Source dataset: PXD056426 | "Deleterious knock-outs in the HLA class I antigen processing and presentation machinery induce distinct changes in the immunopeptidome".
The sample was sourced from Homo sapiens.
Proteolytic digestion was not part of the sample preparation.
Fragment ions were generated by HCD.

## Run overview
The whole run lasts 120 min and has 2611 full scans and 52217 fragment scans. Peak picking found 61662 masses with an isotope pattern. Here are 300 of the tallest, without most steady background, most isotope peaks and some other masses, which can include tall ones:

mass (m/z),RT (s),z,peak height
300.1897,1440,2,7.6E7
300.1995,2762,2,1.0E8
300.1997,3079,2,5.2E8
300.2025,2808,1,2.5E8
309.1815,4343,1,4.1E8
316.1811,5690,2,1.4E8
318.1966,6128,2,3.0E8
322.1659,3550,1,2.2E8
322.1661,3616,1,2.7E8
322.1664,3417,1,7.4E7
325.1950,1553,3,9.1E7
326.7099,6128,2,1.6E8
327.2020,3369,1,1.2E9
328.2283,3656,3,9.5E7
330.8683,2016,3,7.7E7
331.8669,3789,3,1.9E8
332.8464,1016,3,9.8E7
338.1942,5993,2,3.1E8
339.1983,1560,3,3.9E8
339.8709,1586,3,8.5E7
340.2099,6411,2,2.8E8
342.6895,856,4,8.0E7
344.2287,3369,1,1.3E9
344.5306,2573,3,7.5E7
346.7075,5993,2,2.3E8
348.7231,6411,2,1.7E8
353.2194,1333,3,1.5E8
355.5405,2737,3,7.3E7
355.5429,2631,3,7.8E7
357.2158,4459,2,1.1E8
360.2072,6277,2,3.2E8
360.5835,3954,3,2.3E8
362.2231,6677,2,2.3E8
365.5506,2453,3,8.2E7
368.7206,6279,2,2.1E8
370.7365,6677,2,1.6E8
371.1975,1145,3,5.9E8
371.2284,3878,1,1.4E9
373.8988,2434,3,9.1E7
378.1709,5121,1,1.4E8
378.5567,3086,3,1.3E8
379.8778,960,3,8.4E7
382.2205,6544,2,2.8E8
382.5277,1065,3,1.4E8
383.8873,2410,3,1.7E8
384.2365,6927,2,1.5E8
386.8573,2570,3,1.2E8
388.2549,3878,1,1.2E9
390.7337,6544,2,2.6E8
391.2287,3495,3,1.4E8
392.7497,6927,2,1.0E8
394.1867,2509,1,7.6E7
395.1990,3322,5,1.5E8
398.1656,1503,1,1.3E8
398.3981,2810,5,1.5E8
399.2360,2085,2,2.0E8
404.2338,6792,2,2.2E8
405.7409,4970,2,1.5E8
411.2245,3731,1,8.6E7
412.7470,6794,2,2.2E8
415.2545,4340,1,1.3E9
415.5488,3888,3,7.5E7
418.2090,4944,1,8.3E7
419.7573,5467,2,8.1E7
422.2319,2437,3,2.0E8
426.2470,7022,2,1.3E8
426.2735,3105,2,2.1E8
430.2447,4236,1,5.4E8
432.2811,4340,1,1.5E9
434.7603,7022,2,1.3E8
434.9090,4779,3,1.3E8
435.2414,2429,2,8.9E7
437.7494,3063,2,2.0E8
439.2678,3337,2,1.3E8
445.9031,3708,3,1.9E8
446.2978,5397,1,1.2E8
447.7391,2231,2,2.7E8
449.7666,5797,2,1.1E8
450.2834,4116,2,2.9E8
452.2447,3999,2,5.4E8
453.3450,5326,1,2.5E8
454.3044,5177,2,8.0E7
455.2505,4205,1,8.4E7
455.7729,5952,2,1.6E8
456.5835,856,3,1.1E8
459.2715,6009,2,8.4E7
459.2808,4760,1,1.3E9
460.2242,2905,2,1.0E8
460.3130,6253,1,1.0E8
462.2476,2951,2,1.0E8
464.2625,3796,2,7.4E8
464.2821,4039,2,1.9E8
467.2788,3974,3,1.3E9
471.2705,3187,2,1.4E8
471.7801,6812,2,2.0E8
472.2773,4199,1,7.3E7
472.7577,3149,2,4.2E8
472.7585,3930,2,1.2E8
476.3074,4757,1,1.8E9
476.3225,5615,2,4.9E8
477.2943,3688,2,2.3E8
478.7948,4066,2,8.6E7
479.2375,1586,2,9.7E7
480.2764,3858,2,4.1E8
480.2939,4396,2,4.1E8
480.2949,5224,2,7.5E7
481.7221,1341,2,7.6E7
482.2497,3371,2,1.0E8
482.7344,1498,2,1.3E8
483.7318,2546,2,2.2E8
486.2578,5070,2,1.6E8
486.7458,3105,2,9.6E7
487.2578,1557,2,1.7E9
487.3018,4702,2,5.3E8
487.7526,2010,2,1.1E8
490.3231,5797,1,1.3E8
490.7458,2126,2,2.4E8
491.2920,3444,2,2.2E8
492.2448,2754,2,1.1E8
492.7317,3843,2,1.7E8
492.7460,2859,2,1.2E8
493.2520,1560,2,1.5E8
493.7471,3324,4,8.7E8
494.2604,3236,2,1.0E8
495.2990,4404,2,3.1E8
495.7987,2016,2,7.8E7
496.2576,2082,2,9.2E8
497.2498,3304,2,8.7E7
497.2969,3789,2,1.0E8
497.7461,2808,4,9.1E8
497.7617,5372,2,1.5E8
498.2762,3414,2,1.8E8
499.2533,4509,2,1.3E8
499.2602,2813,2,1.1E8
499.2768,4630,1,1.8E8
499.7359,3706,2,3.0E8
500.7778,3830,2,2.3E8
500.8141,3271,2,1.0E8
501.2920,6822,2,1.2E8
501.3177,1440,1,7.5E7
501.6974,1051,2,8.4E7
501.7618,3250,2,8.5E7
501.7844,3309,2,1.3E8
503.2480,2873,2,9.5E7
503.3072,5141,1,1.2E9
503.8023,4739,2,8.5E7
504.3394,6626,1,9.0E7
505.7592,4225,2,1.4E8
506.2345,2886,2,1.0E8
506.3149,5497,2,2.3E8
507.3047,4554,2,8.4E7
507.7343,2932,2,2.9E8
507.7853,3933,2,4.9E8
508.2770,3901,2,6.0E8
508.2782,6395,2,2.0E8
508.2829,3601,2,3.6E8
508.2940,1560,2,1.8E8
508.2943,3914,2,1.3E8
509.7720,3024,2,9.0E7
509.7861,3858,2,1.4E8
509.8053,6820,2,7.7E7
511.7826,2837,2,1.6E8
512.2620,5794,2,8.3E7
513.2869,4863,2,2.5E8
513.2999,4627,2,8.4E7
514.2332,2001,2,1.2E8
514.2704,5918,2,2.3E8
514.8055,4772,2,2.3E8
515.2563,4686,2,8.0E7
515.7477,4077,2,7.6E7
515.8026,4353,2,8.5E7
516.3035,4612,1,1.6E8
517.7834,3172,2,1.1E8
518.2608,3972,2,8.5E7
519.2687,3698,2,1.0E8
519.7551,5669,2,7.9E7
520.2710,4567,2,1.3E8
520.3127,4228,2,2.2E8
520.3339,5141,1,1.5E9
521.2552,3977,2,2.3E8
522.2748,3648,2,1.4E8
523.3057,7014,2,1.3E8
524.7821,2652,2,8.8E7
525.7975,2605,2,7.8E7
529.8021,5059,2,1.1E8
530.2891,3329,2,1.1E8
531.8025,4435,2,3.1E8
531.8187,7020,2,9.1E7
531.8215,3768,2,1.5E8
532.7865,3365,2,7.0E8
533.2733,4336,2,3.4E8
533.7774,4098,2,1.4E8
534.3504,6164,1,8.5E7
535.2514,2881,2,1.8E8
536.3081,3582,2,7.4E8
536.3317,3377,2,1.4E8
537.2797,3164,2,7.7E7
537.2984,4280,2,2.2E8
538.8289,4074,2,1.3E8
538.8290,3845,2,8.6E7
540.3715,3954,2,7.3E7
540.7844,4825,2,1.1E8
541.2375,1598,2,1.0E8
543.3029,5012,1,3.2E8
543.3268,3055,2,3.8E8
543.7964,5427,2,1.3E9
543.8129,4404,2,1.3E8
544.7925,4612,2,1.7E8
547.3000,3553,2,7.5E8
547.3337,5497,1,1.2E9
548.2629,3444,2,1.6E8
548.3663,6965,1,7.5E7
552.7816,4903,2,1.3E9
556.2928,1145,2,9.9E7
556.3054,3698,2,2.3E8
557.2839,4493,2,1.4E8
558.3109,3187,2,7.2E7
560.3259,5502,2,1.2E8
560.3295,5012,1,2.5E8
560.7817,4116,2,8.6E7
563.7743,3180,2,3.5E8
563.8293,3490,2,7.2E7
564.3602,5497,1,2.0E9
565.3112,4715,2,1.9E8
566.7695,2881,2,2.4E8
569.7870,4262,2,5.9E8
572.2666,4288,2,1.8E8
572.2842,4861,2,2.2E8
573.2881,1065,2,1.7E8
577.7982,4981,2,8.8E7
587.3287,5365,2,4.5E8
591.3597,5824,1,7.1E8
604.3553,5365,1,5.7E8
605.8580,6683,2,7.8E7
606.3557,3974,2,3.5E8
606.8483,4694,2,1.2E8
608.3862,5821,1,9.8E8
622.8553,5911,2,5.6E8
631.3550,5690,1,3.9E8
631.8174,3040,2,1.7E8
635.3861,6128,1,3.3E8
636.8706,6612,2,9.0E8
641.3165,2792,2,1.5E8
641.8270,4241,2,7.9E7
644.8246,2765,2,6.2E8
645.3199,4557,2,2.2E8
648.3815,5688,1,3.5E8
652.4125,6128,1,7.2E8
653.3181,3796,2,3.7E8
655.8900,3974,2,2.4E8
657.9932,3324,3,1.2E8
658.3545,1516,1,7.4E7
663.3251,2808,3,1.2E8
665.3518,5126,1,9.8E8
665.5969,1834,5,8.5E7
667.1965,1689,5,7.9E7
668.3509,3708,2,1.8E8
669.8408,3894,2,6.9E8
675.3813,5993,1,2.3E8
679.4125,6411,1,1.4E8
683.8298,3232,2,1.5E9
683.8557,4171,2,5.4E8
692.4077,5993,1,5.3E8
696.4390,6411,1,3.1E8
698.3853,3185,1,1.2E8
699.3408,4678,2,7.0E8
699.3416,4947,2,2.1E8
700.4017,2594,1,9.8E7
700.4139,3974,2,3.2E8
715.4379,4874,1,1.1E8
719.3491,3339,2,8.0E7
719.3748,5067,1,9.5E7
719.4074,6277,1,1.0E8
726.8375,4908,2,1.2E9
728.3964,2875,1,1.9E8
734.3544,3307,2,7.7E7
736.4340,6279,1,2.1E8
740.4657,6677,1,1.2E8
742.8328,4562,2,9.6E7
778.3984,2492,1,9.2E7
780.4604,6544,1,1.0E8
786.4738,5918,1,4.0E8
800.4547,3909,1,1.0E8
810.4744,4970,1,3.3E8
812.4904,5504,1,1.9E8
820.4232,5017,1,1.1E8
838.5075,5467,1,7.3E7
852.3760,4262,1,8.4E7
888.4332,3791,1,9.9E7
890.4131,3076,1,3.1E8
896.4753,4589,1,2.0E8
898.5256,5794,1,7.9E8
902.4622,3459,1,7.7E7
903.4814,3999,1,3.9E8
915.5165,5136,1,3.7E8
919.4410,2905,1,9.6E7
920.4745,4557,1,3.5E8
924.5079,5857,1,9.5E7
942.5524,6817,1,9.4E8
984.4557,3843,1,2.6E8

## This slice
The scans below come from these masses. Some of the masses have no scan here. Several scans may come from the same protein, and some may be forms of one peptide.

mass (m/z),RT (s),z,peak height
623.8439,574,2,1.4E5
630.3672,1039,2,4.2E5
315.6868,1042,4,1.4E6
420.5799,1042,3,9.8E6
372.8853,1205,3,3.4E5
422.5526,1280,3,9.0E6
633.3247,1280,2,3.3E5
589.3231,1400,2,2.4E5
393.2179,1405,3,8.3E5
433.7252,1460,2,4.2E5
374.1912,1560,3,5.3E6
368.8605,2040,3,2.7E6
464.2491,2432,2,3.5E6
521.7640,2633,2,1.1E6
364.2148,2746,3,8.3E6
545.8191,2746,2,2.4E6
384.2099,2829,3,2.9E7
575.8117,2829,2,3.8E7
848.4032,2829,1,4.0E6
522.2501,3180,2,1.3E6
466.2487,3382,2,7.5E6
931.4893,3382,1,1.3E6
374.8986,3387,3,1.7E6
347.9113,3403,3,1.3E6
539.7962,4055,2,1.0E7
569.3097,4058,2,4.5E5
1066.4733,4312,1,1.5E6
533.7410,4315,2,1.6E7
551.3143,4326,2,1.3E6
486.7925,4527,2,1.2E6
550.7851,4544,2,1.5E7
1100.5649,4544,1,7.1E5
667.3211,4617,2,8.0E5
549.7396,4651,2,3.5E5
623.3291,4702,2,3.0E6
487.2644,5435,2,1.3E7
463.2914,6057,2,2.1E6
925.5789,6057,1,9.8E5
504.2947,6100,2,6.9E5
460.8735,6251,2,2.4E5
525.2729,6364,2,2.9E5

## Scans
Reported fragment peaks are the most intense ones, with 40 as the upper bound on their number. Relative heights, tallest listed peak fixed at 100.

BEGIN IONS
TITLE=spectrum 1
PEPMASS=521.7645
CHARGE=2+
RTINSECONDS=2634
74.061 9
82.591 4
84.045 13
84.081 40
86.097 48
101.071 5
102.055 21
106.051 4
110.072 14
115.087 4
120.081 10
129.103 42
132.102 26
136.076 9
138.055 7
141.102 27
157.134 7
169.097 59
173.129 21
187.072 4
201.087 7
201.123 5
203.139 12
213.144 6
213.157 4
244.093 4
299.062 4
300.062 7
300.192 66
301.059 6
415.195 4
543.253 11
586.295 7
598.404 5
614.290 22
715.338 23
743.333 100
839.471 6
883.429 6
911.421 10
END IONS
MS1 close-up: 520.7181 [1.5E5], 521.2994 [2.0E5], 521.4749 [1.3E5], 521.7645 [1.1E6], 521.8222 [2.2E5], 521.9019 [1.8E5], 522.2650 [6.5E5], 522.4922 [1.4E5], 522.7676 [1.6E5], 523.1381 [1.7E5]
Peptide matches: {"REEGAAEPAL": "99%"}
Source protein: Melanoma-associated antigen F1 (MAGEF1, Q9HAY2)
Ion assignments:
84.045,imm. E-H2O
86.097,imm. L/I
102.055,imm. E
132.102,y1
141.102,int(PA-CO)
169.097,int(PA)
187.072,int(EG)
201.087,int(AE)
203.139,y2
300.192,y3
415.195,b3
543.253,b5
586.295,a6
614.290,b6
715.338,a7
743.333,b7
883.429,a9
911.421,b9

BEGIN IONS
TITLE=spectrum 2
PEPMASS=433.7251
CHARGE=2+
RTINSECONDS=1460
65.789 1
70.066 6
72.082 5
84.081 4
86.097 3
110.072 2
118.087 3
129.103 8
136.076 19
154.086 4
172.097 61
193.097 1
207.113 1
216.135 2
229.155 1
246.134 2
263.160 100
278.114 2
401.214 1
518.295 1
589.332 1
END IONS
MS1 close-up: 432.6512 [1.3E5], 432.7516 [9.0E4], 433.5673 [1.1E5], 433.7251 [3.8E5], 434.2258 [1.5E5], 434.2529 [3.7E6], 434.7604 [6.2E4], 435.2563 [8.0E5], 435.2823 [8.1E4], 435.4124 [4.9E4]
Peptide matches: {"GGYANSKAV": "90%"}
Source protein: WD repeat-containing protein 82 (WDR82, Q6UXN9)
Ion assignments:
72.082,imm. V
84.081,imm. K-NH3
118.087,y1
136.076,imm. Y
278.114,b3
518.295,y5
589.332,y6

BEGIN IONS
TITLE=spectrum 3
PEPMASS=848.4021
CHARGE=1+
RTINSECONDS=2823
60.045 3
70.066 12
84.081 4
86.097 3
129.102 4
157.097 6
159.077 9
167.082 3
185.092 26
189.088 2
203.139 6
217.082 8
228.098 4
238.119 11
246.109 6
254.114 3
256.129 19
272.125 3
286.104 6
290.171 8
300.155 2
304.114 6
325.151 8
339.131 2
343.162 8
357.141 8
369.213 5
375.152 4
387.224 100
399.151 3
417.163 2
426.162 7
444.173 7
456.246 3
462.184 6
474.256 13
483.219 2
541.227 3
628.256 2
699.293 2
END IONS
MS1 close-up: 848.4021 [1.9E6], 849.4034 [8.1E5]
Peptide matches: {"SESASPSAL": "99%"}
Source protein: RAF proto-oncogene serine/threonine-protein kinase (RAF1, P04049)
Ion assignments:
60.045,a1
70.066,imm. P
86.097,imm. L/I
157.097,int(SP-CO)
159.077,int(SA)
167.082,int(SP-H2O)
185.092,int(SP)
189.088,a2
203.139,y2
217.082,b2
228.098,int(SAS-H2O)
238.119,int(ASP-H2O)
246.109,int(SAS)
254.114,int(SPS-H2O)
256.129,int(ASP)
272.125,int(SPS)
290.171,y3
304.114,b3
343.162,int(SASP)
357.141,b4-H2O
369.213,y4-H2O
375.152,b4
387.224,y4
444.173,b5-H2O
456.246,y5-H2O
462.184,b5
474.256,y5
541.227,b6-H2O
628.256,b7-H2O
699.293,b8-H2O

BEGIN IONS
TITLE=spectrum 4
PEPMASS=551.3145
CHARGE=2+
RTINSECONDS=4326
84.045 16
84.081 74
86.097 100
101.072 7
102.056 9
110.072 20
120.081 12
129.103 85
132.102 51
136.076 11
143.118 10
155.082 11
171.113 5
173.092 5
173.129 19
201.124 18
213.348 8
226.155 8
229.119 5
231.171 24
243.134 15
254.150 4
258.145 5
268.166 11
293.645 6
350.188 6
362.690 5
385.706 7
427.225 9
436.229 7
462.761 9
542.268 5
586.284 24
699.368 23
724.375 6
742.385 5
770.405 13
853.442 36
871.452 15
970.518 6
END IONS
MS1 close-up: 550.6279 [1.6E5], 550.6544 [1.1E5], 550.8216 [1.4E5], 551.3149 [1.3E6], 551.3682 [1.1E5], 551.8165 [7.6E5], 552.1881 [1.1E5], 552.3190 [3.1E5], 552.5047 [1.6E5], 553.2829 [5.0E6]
Peptide matches: {"KEEAQLATVL": "99%"}
Source protein: Beta-1,4-glucuronyltransferase 1 (B4GAT1, O43505)
Ion assignments:
84.045,imm. E-H2O
84.081,imm. K-NH3
86.097,imm. L/I
101.072,imm. Q
102.056,imm. E
132.102,y1
155.082,int(AT-H2O)
173.092,int(AT)
173.129,int(TV-CO)
201.124,int(TV)
231.171,y2
258.145,b2
293.645,b5++
350.188,b6++
385.706,b7++
427.225,b8-H2O++
436.229,b8++
586.284,b5
699.368,b6
770.405,b7
853.442,b8-H2O
871.452,b8
970.518,b9

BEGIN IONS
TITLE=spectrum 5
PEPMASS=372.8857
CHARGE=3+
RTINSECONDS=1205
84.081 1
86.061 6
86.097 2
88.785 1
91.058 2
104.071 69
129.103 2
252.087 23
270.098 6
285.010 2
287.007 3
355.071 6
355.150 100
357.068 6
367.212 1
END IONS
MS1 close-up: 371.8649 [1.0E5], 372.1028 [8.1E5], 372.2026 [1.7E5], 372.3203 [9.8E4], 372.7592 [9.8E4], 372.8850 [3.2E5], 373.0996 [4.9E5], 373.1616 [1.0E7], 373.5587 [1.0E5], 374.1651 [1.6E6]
Peptide matches: {"QELKDKSRL": "40%"}
Source protein: Delta(14)-sterol reductase TM7SF2 (TM7SF2, O76062), if the peptide is right
Ion assignments:
84.081,imm. K-NH3
86.097,imm. L/I
367.212,prec-NH3+++

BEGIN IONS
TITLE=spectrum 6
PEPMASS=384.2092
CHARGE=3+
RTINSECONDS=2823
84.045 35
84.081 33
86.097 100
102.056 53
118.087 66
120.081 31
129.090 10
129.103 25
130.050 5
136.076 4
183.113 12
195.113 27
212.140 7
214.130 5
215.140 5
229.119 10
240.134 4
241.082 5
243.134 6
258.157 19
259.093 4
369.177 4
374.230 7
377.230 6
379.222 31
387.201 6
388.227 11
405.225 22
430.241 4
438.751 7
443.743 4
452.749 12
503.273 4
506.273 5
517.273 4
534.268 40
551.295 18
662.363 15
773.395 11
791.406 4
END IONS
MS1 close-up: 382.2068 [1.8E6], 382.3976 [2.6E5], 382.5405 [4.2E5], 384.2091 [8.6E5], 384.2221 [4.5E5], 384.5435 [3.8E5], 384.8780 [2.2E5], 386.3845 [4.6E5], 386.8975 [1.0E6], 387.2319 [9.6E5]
Peptide matches: {"RTFEKIEEV": "99%"}
Source protein: DNA ligase 1 (LIG1, P18858)
Ion assignments:
84.045,imm. E-H2O
84.081,imm. K-NH3
86.097,imm. L/I
102.056,imm. E
118.087,y1
120.081,imm. F
215.140,int(IE-CO)
229.119,y2-H2O
241.082,int(EE-H2O)
243.134,int(IE)
258.157,b2
259.093,int(EE)
377.230,a3
379.222,b6-H2O++
388.227,b6++
405.225,b3
443.743,b7-H2O++
452.749,b7++
506.273,a4
517.273,b8++
534.268,b4
662.363,b5

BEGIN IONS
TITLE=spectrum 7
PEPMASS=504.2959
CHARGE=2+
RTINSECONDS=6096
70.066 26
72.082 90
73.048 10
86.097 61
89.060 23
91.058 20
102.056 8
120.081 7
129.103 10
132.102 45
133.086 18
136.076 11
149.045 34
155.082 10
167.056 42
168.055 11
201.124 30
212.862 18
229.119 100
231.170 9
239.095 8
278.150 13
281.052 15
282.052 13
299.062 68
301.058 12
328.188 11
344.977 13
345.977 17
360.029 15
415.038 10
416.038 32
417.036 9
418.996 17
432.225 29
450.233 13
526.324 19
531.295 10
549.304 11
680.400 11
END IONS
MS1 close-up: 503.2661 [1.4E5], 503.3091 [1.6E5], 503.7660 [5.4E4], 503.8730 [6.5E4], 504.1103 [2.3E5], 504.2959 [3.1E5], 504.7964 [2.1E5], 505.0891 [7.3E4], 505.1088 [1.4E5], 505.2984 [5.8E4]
Peptide matches: {"VEVPGPPTVL": "99%"}
Source protein: BBSome complex member BBS7 (BBS7, Q8IWZ6)
Ion assignments:
70.066,imm. P
72.082,imm. V
86.097,imm. L/I
102.056,imm. E
132.102,y1
155.082,int(PG)
201.124,a2
229.119,b2
231.170,y2
328.188,b3
450.233,int(PGPPT)
526.324,y5
549.304,int(PGPPTV)
680.400,y7

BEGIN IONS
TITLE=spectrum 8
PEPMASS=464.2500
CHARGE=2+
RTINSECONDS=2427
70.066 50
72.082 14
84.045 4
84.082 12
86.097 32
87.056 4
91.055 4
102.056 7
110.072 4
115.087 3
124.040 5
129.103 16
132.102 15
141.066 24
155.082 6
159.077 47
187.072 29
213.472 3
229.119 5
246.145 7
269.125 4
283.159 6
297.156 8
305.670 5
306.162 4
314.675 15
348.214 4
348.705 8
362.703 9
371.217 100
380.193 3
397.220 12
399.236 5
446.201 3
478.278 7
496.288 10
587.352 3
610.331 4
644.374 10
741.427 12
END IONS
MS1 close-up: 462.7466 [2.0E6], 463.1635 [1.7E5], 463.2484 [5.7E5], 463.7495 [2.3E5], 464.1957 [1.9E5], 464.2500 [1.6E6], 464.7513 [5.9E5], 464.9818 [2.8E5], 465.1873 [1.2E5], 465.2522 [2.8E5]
Peptide matches: {"GEPGNKVNL": "99%"}
Source protein: Peroxiredoxin-5, mitochondrial (PRDX5, P30044)
Ion assignments:
70.066,imm. P
72.082,imm. V
84.045,imm. E-H2O
84.082,imm. K-NH3
86.097,imm. L/I
87.056,imm. N
102.056,imm. E
132.102,y1
155.082,int(PG)
159.077,a2
187.072,b2
229.119,y2-NH3
246.145,y2
269.125,int(PGN)
362.703,y7-NH3++
371.217,y7++
397.220,int(PGNK)
399.236,int(GNKV)
496.288,int(PGNKV)
587.352,y5
610.331,int(PGNKVN)
644.374,y6
741.427,y7

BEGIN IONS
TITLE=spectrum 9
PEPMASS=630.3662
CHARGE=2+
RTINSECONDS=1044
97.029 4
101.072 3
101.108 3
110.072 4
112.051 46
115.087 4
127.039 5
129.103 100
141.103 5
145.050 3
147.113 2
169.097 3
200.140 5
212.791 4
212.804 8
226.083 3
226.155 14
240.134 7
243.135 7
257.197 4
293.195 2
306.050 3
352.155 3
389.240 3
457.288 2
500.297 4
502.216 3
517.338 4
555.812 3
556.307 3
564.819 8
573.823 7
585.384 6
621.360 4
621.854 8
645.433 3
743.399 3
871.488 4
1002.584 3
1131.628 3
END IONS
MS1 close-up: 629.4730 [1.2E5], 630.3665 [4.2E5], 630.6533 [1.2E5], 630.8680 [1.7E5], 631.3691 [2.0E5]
Peptide matches: {"KEEDLKKKEL": "99%"}
Source protein: Translation initiation factor eIF2B subunit gamma (EIF2B3, Q9NR50)
Ion assignments:
101.108,a1
240.134,b2-H2O
243.135,y2-H2O
389.240,y3
500.297,b8++
502.216,b4
517.338,y4
555.812,b9-H2O++
556.307,b9-NH3++
564.819,b9++
621.360,prec-H2O++
621.854,prec-NH3++
645.433,y5
743.399,b6
871.488,b7
1002.584,y8
1131.628,y9

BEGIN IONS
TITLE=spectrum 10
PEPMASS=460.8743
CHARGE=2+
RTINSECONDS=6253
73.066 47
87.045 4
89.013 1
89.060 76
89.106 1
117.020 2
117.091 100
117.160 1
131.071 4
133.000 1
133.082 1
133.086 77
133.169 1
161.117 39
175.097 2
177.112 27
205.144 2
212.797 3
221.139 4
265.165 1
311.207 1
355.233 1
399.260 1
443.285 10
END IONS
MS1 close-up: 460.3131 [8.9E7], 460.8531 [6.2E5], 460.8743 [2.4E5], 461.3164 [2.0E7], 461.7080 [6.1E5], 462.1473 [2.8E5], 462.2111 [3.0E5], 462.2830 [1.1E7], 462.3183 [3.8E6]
Peptide matches: no peptide assigned

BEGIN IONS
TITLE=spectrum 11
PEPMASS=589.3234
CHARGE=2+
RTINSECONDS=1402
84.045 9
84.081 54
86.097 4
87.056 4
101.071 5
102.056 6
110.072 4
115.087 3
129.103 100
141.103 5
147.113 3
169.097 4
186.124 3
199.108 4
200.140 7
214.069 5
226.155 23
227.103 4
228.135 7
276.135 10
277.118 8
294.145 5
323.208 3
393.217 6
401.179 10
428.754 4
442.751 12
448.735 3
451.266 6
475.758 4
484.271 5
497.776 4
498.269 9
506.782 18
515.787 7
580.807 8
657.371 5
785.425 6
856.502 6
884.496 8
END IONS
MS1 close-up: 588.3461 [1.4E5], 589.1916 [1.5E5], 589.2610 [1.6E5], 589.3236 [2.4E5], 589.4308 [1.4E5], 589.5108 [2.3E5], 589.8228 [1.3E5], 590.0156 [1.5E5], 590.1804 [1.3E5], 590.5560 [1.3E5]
Peptide matches: {"REDKKQVQF": "99%"}
Source protein: DNA polymerase alpha subunit B (POLA2, Q14181)
Ion assignments:
84.045,imm. E-H2O
84.081,imm. K-NH3
101.071,imm. Q
102.056,imm. E
276.135,y2-H2O
277.118,y2-NH3
294.145,y2
393.217,y3
401.179,b3
442.751,b7++
497.776,b8-H2O++
498.269,b8-NH3++
506.782,b8++
580.807,prec-NH3++
657.371,b5
785.425,b6
856.502,a7
884.496,b7

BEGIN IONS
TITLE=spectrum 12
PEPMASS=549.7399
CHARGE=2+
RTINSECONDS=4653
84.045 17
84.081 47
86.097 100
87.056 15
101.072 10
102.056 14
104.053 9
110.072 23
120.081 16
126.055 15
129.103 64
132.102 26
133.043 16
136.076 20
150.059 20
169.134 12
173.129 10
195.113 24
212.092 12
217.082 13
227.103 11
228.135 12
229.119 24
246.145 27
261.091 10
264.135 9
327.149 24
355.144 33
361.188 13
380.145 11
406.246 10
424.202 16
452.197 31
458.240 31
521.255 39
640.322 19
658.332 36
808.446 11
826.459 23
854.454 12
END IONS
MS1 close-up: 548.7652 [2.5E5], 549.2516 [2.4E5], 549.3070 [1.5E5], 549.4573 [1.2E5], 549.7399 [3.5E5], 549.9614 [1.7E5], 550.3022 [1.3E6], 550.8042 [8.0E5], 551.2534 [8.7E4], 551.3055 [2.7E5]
Peptide matches: {"SEYLTPEEM": "40%"}
Source protein: U4/U6.U5 tri-snRNP-associated protein 1 (SART1, O43290), if the peptide is right
Ion assignments:
84.045,imm. E-H2O
86.097,imm. L/I
102.056,imm. E
104.053,imm. M
136.076,imm. Y
150.059,y1
217.082,b2
261.091,y2-H2O
380.145,b3

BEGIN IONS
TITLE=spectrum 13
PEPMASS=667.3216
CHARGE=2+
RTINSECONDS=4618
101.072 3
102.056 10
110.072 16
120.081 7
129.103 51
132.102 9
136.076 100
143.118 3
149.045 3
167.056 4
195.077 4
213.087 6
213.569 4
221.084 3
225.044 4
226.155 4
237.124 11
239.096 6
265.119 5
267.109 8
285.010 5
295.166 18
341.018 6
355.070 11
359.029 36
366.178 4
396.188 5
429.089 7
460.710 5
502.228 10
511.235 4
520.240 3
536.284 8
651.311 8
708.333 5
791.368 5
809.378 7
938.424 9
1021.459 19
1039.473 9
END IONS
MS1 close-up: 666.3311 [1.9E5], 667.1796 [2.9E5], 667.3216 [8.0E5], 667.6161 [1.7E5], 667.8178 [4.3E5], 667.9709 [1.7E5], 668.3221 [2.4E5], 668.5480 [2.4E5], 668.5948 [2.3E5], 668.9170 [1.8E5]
Peptide matches: {"HEVGLDGTETYL": "99%"}
Source protein: Mediator of RNA polymerase II transcription subunit 17 (MED17, Q9NVC6)
Ion assignments:
102.056,imm. E
110.072,imm. H
132.102,y1
136.076,imm. Y
237.124,int(TY-CO)
265.119,int(TY)
267.109,b2
295.166,y2
366.178,b3
396.188,b8-H2O++
460.710,b9-H2O++
511.235,b10-H2O++
520.240,b10++
536.284,b5
651.311,b6
708.333,b7
791.368,b8-H2O
809.378,b8
938.424,b9
1021.459,b10-H2O
1039.473,b10

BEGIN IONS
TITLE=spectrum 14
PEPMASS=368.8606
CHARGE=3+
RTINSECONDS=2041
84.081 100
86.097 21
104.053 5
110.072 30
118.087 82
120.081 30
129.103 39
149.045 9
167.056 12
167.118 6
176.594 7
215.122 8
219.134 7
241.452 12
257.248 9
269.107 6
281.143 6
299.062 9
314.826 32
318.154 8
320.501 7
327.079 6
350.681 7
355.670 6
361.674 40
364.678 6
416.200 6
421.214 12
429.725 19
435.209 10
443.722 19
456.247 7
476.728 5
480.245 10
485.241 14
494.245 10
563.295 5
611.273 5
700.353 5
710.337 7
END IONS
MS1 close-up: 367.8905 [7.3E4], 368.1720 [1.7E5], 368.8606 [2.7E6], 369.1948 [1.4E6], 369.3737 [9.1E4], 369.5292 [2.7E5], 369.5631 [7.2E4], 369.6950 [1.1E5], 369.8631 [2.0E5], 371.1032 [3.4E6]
Peptide matches: {"KMHARDFTV": "90%"}
Source protein: Eukaryotic initiation factor 4A-II (EIF4A2, Q14240) (or a close relative)
Ion assignments:
84.081,imm. K-NH3
104.053,imm. M
110.072,imm. H
118.087,y1
120.081,imm. F
219.134,y2
361.674,b6-NH3++
435.209,b7-NH3++
443.722,b7++
485.241,b8-H2O++
494.245,b8++

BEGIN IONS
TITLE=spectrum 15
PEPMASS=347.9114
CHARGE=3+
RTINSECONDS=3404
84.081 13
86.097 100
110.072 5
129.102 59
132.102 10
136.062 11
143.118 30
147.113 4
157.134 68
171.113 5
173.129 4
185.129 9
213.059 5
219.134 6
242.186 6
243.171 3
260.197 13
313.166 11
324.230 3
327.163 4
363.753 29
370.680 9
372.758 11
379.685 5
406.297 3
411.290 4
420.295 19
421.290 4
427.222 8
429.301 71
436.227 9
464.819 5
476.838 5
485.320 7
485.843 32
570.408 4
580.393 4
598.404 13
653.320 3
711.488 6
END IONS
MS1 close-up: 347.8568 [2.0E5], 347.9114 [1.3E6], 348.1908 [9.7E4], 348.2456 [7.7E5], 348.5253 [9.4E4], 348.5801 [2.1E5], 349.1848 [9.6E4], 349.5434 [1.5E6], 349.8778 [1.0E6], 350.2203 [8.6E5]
Peptide matches: {"ALSRLKLKL": "95%"}
Source protein: X-ray repair cross-complementing protein 6 (XRCC6, P12956)
Ion assignments:
84.081,imm. K-NH3
86.097,imm. L/I
132.102,y1
157.134,a2
185.129,b2
242.186,y2-H2O
243.171,y2-NH3
260.197,y2
324.230,y8+++
420.295,y7-H2O++
429.301,y7++
476.838,y8-H2O++
485.320,int(SRLK)
485.843,y8++

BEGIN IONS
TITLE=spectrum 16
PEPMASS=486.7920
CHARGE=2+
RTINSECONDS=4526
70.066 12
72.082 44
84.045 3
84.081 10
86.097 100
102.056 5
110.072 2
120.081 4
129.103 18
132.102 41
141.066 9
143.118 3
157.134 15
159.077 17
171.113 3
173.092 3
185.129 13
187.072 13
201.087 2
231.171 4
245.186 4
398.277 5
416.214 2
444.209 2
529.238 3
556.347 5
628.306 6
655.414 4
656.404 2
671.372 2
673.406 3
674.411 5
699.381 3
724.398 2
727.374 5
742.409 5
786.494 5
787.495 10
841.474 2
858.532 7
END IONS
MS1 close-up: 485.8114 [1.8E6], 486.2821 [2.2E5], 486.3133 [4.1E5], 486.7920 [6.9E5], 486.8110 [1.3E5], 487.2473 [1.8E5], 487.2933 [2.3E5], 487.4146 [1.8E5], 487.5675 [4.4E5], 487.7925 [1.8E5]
Peptide matches: {"GESGIKVAVL": "99%"}
Source protein: WD repeat-containing protein 82 (WDR82, Q6UXN9)
Ion assignments:
72.082,imm. V
84.045,imm. E-H2O
84.081,imm. K-NH3
86.097,imm. L/I
102.056,imm. E
132.102,y1
143.118,int(GI-CO)
159.077,a2
171.113,int(GI)
187.072,b2
231.171,y2
398.277,int(GIKV)
416.214,a5
444.209,b5
671.372,b7
724.398,b8-H2O
742.409,b8
841.474,b9

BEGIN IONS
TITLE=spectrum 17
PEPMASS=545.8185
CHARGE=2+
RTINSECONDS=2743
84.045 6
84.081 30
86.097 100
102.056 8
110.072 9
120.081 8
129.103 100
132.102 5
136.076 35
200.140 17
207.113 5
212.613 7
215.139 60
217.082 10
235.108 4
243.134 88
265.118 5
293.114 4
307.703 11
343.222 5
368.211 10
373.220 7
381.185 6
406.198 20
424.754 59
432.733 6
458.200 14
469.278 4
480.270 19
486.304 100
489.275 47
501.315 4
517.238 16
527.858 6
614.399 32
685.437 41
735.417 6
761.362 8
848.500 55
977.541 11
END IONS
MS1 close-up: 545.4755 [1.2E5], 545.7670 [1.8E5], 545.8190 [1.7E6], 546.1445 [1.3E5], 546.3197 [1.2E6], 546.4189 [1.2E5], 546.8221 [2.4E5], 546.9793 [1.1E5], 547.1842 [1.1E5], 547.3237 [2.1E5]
Peptide matches: {"IEYAKPTRL": "99%"}
Source protein: Heterogeneous nuclear ribonucleoprotein L (HNRNPL, P14866)
Ion assignments:
84.045,imm. E-H2O
84.081,imm. K-NH3
86.097,imm. L/I
102.056,imm. E
132.102,y1
136.076,imm. Y
200.140,int(AK)
207.113,int(YA-CO)
215.139,a2
235.108,int(YA)
243.134,b2
265.118,int(EY-CO)
293.114,int(EY)
307.703,y5++
343.222,y6++
406.198,b3
424.754,y7++
469.278,y4-NH3
480.270,b8++
486.304,y4
489.275,y8++
614.399,y5
685.437,y6
848.500,y7
977.541,y8

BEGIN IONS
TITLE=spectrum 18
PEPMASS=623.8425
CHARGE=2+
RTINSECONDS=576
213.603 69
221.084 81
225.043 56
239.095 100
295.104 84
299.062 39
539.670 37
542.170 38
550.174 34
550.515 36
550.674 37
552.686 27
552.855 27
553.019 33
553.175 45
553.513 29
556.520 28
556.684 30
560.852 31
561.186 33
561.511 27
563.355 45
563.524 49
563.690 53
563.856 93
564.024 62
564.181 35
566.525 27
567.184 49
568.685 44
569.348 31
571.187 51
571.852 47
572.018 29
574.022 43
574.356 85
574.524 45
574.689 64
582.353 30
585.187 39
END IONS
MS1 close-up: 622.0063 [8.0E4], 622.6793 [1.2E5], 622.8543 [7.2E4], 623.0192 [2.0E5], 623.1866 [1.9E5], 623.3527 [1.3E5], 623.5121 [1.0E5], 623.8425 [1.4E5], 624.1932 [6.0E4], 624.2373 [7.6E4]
Peptide matches: unknown

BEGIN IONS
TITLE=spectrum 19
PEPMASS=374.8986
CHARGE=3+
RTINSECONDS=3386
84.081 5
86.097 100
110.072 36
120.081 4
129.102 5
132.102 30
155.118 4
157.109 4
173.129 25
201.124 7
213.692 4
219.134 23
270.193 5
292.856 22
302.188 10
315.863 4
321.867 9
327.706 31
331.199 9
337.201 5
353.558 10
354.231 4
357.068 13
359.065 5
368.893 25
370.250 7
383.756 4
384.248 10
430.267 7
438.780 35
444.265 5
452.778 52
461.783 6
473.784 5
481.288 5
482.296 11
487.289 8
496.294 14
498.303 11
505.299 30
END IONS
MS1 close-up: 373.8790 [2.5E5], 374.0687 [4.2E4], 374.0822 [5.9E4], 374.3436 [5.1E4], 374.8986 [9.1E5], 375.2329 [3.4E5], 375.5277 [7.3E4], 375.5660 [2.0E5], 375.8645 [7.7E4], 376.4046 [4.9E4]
Peptide matches: {"RLLDRIHSI": "99%"}
Source protein: Serine/threonine-protein kinase ULK1 (ULK1, O75385)
Ion assignments:
86.097,imm. L/I
110.072,imm. H
132.102,y1
201.124,y2-H2O
219.134,y2
270.193,b2
327.706,b5++
368.893,prec-H2O+++
384.248,b6++
444.265,b7-NH3++
452.778,b7++
487.289,b8-H2O++
496.294,b8++
498.303,b4

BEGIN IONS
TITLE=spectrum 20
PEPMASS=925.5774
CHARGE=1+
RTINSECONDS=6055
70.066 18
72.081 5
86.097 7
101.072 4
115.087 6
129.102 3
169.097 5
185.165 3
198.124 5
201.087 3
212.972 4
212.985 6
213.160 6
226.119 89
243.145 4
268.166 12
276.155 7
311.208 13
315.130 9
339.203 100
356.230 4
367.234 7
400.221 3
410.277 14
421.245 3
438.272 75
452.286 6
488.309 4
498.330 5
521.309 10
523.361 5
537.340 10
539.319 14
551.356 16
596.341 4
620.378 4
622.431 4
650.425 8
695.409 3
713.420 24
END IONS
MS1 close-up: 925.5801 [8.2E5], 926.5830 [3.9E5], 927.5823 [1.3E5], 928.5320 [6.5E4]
Peptide matches: {"VLPQIVTGV": "95%"}
Source protein: Multidrug and toxin extrusion protein 1 (SLC47A1, Q96FL8)
Ion assignments:
70.066,imm. P
72.081,imm. V
86.097,imm. L/I
101.072,imm. Q
185.165,a2
213.160,b2
276.155,y3
339.203,int(LPQ)
410.277,a4
421.245,b4-NH3
438.272,b4
452.286,int(LPQI)
488.309,y5
523.361,a5
539.319,int(PQIVT)
551.356,b5
596.341,int(PQIVTG)
622.431,a6
650.425,b6
695.409,y7-H2O
713.420,y7

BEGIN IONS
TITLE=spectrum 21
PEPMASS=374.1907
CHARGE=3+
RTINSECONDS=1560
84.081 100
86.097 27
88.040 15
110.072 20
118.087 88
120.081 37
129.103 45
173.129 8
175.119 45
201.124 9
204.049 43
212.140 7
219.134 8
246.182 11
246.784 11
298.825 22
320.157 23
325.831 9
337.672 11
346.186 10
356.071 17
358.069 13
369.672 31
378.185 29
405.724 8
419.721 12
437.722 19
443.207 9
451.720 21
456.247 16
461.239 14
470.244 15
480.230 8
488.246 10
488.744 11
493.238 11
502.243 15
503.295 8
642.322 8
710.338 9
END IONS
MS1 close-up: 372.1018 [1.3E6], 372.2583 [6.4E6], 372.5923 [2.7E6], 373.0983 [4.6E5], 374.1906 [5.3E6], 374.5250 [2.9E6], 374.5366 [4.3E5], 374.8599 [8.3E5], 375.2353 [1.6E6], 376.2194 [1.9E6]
Relative to scan 14, the neutral mass is about 15.99 Da heavier. The peaks in common include scan 14's y1 and y2. Shifted by that mass, divided by the ion's charge: scan 14's b7++ to 451.720, b8++ to 502.243.
Peptide matches: {"KM(ox)HARDFTV": "90%"}
Source protein: Eukaryotic initiation factor 4A-II (EIF4A2, Q14240) (or a close relative)
Ion assignments:
84.081,imm. K-NH3
88.040,imm. D
110.072,imm. H
118.087,y1
120.081,imm. F
201.124,y2-H2O
212.140,b2-CH4SO
219.134,y2
369.672,b6-NH3++
378.185,b6++
443.207,b7-NH3++
451.720,b7++
480.230,int(HARD)
493.238,b8-H2O++
502.243,b8++

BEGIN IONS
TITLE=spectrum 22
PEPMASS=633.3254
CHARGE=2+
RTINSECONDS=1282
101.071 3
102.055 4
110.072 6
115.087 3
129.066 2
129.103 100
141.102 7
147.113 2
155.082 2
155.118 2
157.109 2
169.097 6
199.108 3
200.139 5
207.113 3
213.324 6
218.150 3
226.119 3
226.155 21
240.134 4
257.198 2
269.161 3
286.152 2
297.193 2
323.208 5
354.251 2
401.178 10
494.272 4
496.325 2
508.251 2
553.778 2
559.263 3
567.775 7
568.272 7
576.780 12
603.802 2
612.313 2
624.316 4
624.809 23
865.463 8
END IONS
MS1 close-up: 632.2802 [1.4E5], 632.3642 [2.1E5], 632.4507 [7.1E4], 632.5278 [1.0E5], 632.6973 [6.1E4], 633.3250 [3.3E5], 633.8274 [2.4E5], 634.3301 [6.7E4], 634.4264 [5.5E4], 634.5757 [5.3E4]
Peptide matches: {"REDSQRPGAHL": "99%"}
Source protein: Heterogeneous nuclear ribonucleoprotein A1 (HNRNPA1, P09651) (or a close relative)
Ion assignments:
101.071,imm. Q
102.055,imm. E
110.072,imm. H
226.119,int(PGA)
269.161,y2
286.152,b2
401.178,b3
494.272,y5
559.263,b10-NH3++
567.775,b10++
568.272,b10++ isotope
624.316,prec-H2O++
624.809,prec-NH3++
865.463,y8

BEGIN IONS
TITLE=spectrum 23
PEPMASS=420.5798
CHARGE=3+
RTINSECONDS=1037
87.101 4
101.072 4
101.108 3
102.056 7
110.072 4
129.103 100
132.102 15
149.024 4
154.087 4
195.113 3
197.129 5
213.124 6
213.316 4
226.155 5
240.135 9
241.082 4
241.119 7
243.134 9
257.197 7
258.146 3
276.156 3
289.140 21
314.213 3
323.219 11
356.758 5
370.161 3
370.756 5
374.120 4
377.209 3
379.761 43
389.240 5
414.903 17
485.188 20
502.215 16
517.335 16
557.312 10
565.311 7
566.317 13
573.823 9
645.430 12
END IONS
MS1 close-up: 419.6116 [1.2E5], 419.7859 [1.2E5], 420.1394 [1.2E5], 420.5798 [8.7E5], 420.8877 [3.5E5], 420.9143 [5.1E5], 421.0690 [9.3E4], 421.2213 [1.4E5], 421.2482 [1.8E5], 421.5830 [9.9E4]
The same neutral mass as scan 9, at another charge and at about the same time. The peaks in common include that scan's b4, y3, y4 and y5.
Peptide matches: {"KEEDLKKKEL": "99%"}
Source protein: Translation initiation factor eIF2B subunit gamma (EIF2B3, Q9NR50)
Ion assignments:
101.108,a1
102.056,imm. E
132.102,y1
240.135,b2-H2O
241.119,b2-NH3
243.134,y2-H2O
257.197,int(KK)
258.146,b2
314.213,y5-H2O++
323.219,y5++
370.161,b3-NH3
370.756,y6-H2O++
374.120,int(EED)
379.761,y6++
389.240,y3
414.903,prec-NH3+++
485.188,b4-NH3
502.215,b4
517.335,y4
557.312,y9-H2O++
566.317,y9++
645.430,y5

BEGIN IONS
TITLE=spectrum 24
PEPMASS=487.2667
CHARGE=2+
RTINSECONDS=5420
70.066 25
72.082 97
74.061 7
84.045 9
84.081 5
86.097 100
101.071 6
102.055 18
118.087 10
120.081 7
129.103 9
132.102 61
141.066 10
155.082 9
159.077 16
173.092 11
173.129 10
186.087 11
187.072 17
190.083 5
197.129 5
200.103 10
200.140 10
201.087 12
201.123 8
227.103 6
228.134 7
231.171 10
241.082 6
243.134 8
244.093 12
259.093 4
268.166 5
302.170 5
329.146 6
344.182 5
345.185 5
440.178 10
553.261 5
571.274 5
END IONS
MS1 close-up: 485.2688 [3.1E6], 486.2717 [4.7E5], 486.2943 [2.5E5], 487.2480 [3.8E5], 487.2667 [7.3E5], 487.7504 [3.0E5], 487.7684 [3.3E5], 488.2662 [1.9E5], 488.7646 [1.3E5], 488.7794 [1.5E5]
Against scan 4, this peptide measures about 128.10 Da lighter. Recurring here: that scan's y1 and y2. Shifted by that mass: scan 4's b6 to 571.274 (b5 here).
Peptide matches: {"EEAQLATVL": "98%"}
Source protein: Beta-1,4-glucuronyltransferase 1 (B4GAT1, O43505)
Ion assignments:
72.082,imm. V
74.061,imm. T
84.045,imm. E-H2O
86.097,imm. L/I
101.071,imm. Q
102.055,a1
132.102,y1
155.082,int(AT-H2O)
173.092,int(AT)
173.129,int(TV-CO)
200.103,int(AQ)
201.087,int(EA)
201.123,int(TV)
231.171,y2
241.082,b2-H2O
259.093,b2
329.146,int(EAQ)
440.178,b4-H2O
553.261,b5-H2O
571.274,b5

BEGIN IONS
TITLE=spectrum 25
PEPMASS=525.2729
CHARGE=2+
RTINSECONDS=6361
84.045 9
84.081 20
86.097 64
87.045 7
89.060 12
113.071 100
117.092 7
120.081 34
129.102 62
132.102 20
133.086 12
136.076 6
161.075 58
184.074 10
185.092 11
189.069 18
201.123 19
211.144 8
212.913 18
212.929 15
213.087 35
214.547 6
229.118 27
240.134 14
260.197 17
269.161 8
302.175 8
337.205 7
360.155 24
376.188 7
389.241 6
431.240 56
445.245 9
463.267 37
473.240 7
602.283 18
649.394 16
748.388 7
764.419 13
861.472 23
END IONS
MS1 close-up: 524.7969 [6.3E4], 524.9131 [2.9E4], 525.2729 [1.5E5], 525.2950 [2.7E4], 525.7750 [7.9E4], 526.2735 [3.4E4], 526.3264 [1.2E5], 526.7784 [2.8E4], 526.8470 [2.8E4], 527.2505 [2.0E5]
Peptide matches: {"GMPDFLEKL": "99%"}
Source protein: StAR-related lipid transfer protein 7, mitochondrial (STARD7, Q9NQZ5)
Ion assignments:
84.045,imm. E-H2O
84.081,imm. K-NH3
86.097,imm. L/I
120.081,imm. F
132.102,y1
161.075,a2
189.069,b2
260.197,y2
360.155,int(PDF)
376.188,int(DFL)
389.241,y3
431.240,y7++
473.240,int(PDFL)
602.283,int(PDFLE)
649.394,y5
764.419,y6
861.472,y7

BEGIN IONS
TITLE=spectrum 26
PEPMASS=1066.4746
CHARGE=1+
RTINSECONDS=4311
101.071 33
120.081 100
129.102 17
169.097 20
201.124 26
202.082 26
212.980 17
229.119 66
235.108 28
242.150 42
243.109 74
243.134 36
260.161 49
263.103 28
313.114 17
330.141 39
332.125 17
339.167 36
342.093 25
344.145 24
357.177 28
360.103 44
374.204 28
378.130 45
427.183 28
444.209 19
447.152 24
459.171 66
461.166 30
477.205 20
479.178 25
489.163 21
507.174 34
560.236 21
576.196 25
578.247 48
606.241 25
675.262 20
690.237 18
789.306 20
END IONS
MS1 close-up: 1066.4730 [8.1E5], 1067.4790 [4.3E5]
Peptide matches: {"VEDDFSNQL": "99%"}
Source protein: 26S proteasome complex subunit SEM1 (SEM1, P60896)
Ion assignments:
101.071,imm. Q
120.081,imm. F
201.124,a2
229.119,b2
242.150,y2-H2O
260.161,y2
330.141,int(SNQ)
342.093,int(EDD-H2O)
344.145,b3
360.103,int(EDD)
374.204,y3
378.130,int(DDF)
444.209,y4-NH3
459.171,b4
507.174,int(EDDF)
578.247,a5
606.241,b5
675.262,b6-H2O
789.306,b7-H2O

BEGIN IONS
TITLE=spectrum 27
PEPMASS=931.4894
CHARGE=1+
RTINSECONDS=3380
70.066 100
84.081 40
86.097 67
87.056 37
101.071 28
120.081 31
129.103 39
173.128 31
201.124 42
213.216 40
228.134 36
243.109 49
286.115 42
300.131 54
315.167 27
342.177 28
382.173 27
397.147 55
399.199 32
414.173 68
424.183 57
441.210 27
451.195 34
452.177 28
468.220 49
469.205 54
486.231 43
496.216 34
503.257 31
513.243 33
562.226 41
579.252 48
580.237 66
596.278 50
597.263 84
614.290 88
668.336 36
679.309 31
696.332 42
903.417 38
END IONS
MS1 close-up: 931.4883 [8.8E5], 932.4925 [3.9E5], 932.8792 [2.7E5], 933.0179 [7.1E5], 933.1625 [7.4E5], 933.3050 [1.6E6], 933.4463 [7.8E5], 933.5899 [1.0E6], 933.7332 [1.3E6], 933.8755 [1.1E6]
Peptide matches: {"SLNGNQVTV": "99%"}
Source protein: Glutamine and serine-rich protein 1 (QSER1, Q2KHR3)
Ion assignments:
86.097,imm. L/I
87.056,imm. N
101.071,imm. Q
173.128,a2
201.124,b2
286.115,int(NGN)
300.131,int(GNQ)
315.167,b3
342.177,int(NQV)
399.199,int(LNGN)
414.173,int(NGNQ)
468.220,b5-H2O
469.205,b5-NH3
486.231,b5
596.278,b6-H2O
597.263,b6-NH3
614.290,b6
696.332,b7-NH3

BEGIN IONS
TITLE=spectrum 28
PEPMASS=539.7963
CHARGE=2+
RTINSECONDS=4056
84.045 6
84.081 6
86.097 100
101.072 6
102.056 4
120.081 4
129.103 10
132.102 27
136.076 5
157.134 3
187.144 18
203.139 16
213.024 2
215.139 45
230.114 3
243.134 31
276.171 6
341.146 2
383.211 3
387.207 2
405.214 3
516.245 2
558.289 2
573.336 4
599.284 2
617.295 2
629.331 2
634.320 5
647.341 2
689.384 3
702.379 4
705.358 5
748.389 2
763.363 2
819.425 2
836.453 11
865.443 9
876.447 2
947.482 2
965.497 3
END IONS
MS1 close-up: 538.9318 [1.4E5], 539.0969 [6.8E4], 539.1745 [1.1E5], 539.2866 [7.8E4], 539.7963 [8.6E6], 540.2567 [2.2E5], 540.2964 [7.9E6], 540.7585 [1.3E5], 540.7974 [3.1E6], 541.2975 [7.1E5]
Peptide matches: {"IEFKETQAL": "99%"}
Source protein: Eukaryotic initiation factor 4A-II (EIF4A2, Q14240)
Ion assignments:
84.045,imm. E-H2O
84.081,imm. K-NH3
86.097,imm. L/I
101.072,imm. Q
102.056,imm. E
120.081,imm. F
132.102,y1
203.139,y2
215.139,a2
230.114,int(TQ)
243.134,b2
276.171,int(FK)
387.207,int(EFK-H2O)
405.214,int(EFK)
629.331,b5-H2O
647.341,b5
689.384,y6
748.389,b6
819.425,y7-NH3
836.453,y7
876.447,b7
947.482,b8
965.497,y8

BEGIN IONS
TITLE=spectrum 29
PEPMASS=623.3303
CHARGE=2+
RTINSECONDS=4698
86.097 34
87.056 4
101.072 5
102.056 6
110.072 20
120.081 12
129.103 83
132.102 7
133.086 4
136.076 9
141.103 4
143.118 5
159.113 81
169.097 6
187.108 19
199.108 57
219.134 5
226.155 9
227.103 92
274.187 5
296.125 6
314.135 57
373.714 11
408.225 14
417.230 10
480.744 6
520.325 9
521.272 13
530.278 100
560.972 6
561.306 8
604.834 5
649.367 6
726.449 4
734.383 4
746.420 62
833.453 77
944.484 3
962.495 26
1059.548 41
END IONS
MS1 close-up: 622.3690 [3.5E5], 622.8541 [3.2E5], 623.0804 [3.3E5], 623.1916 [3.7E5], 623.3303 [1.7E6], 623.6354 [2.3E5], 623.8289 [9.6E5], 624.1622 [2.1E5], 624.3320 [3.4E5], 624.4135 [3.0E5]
Peptide matches: {"SVPESPEFVRV": "99%"}
Source protein: StAR-related lipid transfer protein 7, mitochondrial (STARD7, Q9NQZ5)
Ion assignments:
102.056,imm. E
120.081,imm. F
159.113,a2
169.097,b2-H2O
187.108,b2
199.108,int(PE-CO)
227.103,int(PE)
274.187,y2
296.125,int(PES-H2O)
314.135,int(PES)
373.714,y6++
408.225,y7-H2O++
417.230,y7++
520.325,y4
521.272,y9-H2O++
530.278,y9++
649.367,y5
746.420,y6
833.453,y7
944.484,y8-H2O
962.495,y8
1059.548,y9

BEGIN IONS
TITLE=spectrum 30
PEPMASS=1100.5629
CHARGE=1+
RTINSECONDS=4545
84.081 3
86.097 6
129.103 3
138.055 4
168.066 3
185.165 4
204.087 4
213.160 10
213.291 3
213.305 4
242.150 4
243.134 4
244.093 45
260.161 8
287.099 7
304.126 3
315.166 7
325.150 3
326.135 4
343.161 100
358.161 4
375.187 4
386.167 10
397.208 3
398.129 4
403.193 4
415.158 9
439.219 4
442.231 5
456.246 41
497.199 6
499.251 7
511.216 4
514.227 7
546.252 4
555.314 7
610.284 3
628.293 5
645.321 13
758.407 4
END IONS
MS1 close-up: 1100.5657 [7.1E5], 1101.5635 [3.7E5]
Peptide matches: {"NEVIVGNDQL": "99%"}
Source protein: Translation initiation factor eIF2B subunit gamma (EIF2B3, Q9NR50)
Ion assignments:
86.097,imm. L/I
185.165,int(VI-CO)
213.160,int(VI)
242.150,y2-H2O
244.093,b2
260.161,y2
287.099,int(GND)
315.166,a3
343.161,b3
375.187,y3
386.167,int(VGND)
415.158,int(GNDQ)
456.246,b4
546.252,y5
555.314,b5
628.293,y6-NH3
645.321,y6
758.407,y7

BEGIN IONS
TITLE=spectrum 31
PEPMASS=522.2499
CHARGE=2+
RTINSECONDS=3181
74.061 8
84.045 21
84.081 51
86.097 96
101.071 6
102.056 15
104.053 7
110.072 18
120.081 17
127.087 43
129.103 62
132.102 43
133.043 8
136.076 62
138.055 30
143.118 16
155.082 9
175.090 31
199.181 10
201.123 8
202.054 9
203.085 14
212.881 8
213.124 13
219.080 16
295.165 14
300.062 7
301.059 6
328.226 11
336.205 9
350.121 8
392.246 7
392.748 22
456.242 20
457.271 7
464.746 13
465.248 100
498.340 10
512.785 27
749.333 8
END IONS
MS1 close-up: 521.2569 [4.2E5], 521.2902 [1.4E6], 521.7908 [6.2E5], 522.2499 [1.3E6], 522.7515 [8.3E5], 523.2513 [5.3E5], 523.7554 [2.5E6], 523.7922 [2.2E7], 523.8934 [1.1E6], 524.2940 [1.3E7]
Peptide matches: {"AM(ox)MAKAEYL": "60%", "AMM(ox)AKAEYL": "40%"}
Source protein: 26S proteasome non-ATPase regulatory subunit 6 (PSMD6, Q15008)
Ion assignments (top candidate):
84.045,imm. E-H2O
84.081,imm. K-NH3
86.097,imm. L/I
102.056,imm. E
104.053,imm. M
132.102,y1
136.076,imm. Y
155.082,b2-CH4SO
219.080,b2
295.165,y2
350.121,b3
749.333,b7

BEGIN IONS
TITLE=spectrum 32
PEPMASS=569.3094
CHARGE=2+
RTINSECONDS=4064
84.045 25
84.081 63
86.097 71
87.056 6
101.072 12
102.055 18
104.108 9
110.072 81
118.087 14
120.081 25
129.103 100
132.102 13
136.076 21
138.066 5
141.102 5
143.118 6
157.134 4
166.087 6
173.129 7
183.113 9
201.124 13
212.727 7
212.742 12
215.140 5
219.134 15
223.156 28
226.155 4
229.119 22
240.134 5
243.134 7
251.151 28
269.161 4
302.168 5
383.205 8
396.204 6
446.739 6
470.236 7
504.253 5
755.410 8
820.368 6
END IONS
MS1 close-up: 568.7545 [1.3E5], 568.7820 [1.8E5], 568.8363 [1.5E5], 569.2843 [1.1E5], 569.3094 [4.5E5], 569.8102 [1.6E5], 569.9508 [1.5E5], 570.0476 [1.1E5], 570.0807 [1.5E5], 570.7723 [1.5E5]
Peptide matches: {"HLYVLEHNL": "98%"}
Source protein: Mediator of RNA polymerase II transcription subunit 17 (MED17, Q9NVC6)
Ion assignments:
84.045,imm. E-H2O
86.097,imm. L/I
87.056,imm. N
102.055,imm. E
110.072,imm. H
132.102,y1
136.076,imm. Y
215.140,int(LE-CO)
223.156,a2
229.119,y2-NH3
243.134,int(LE)
251.151,b2
383.205,y3
396.204,b3-H2O
446.739,b7++
755.410,b6

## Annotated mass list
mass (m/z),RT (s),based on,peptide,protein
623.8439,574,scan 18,unlabelled,-
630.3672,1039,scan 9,KEEDLKKKEL,EIF2B3
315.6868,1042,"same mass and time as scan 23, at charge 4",KEEDLKKKEL,EIF2B3
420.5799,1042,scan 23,KEEDLKKKEL,EIF2B3
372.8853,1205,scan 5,QELKDKSRL (only a guess),"TM7SF2, if the peptide is right"
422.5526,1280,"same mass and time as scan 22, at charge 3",REDSQRPGAHL,HNRNPA1 (or a close relative)
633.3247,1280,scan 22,REDSQRPGAHL,HNRNPA1 (or a close relative)
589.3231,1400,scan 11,REDKKQVQF,POLA2
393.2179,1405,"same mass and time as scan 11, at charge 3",REDKKQVQF,POLA2
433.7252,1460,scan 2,GGYANSKAV,WDR82
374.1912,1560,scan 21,KM(ox)HARDFTV,EIF4A2 (or a close relative)
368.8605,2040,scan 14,KMHARDFTV,EIF4A2 (or a close relative)
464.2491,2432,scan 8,GEPGNKVNL,PRDX5
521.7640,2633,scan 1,REEGAAEPAL,MAGEF1
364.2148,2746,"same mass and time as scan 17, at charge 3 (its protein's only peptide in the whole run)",IEYAKPTRL,HNRNPL (rests on one peptide)
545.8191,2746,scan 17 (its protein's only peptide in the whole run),IEYAKPTRL,HNRNPL (rests on one peptide)
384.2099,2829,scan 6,RTFEKIEEV,LIG1
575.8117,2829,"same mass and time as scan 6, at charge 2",RTFEKIEEV,LIG1
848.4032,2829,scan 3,SESASPSAL,RAF1
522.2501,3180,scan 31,AM(ox)MAKAEYL (site uncertain),PSMD6
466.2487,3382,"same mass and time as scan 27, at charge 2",SLNGNQVTV,QSER1
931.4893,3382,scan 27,SLNGNQVTV,QSER1
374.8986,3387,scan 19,RLLDRIHSI,ULK1
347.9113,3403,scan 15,ALSRLKLKL,XRCC6
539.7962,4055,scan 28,IEFKETQAL,EIF4A2
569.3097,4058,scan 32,HLYVLEHNL,MED17
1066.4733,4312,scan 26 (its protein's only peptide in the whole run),VEDDFSNQL,SEM1 (rests on one peptide)
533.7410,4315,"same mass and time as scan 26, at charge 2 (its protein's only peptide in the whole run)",VEDDFSNQL,SEM1 (rests on one peptide)
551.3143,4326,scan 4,KEEAQLATVL,B4GAT1
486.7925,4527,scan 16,GESGIKVAVL,WDR82
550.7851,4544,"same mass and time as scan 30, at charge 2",NEVIVGNDQL,EIF2B3
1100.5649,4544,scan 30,NEVIVGNDQL,EIF2B3
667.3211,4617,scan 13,HEVGLDGTETYL,MED17
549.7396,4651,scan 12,SEYLTPEEM (only a guess),"SART1, if the peptide is right"
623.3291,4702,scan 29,SVPESPEFVRV,STARD7
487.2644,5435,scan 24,EEAQLATVL,B4GAT1
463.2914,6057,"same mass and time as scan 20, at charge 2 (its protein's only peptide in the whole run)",VLPQIVTGV,SLC47A1 (rests on one peptide)
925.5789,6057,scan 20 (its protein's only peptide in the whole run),VLPQIVTGV,SLC47A1 (rests on one peptide)
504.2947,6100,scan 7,VEVPGPPTVL,BBS7
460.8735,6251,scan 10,unlabelled,-
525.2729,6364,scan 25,GMPDFLEKL,STARD7

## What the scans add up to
- Scans 2 and 16: 2 peptides of WD repeat-containing protein 82 (WDR82, Q6UXN9). These scans cover residues 233-241 and 268-277 of its 313 residues.
- Scans 4 and 24: 2 peptides of Beta-1,4-glucuronyltransferase 1 (B4GAT1, O43505). These scans cover residues 129-138 of its 415 residues.
- Scans 9, 23 and 30: 2 peptides of Translation initiation factor eIF2B subunit gamma (EIF2B3, Q9NR50). These scans cover residues 249-258 and 440-449 of its 452 residues.
- Scans 13 and 32: 2 peptides of Mediator of RNA polymerase II transcription subunit 17 (MED17, Q9NVC6). These scans cover residues 20-31 and 367-375 of its 651 residues.
- Scans 14, 21 and 28: 2 peptides of Eukaryotic initiation factor 4A-II (EIF4A2, Q14240). These scans cover residues 97-105 and 292-300 of its 407 residues. 1 of the peptides could also come from a close relative.
- Scans 25 and 29: 2 peptides of StAR-related lipid transfer protein 7, mitochondrial (STARD7, Q9NQZ5). These scans cover residues 254-264 and 310-318 of its 370 residues.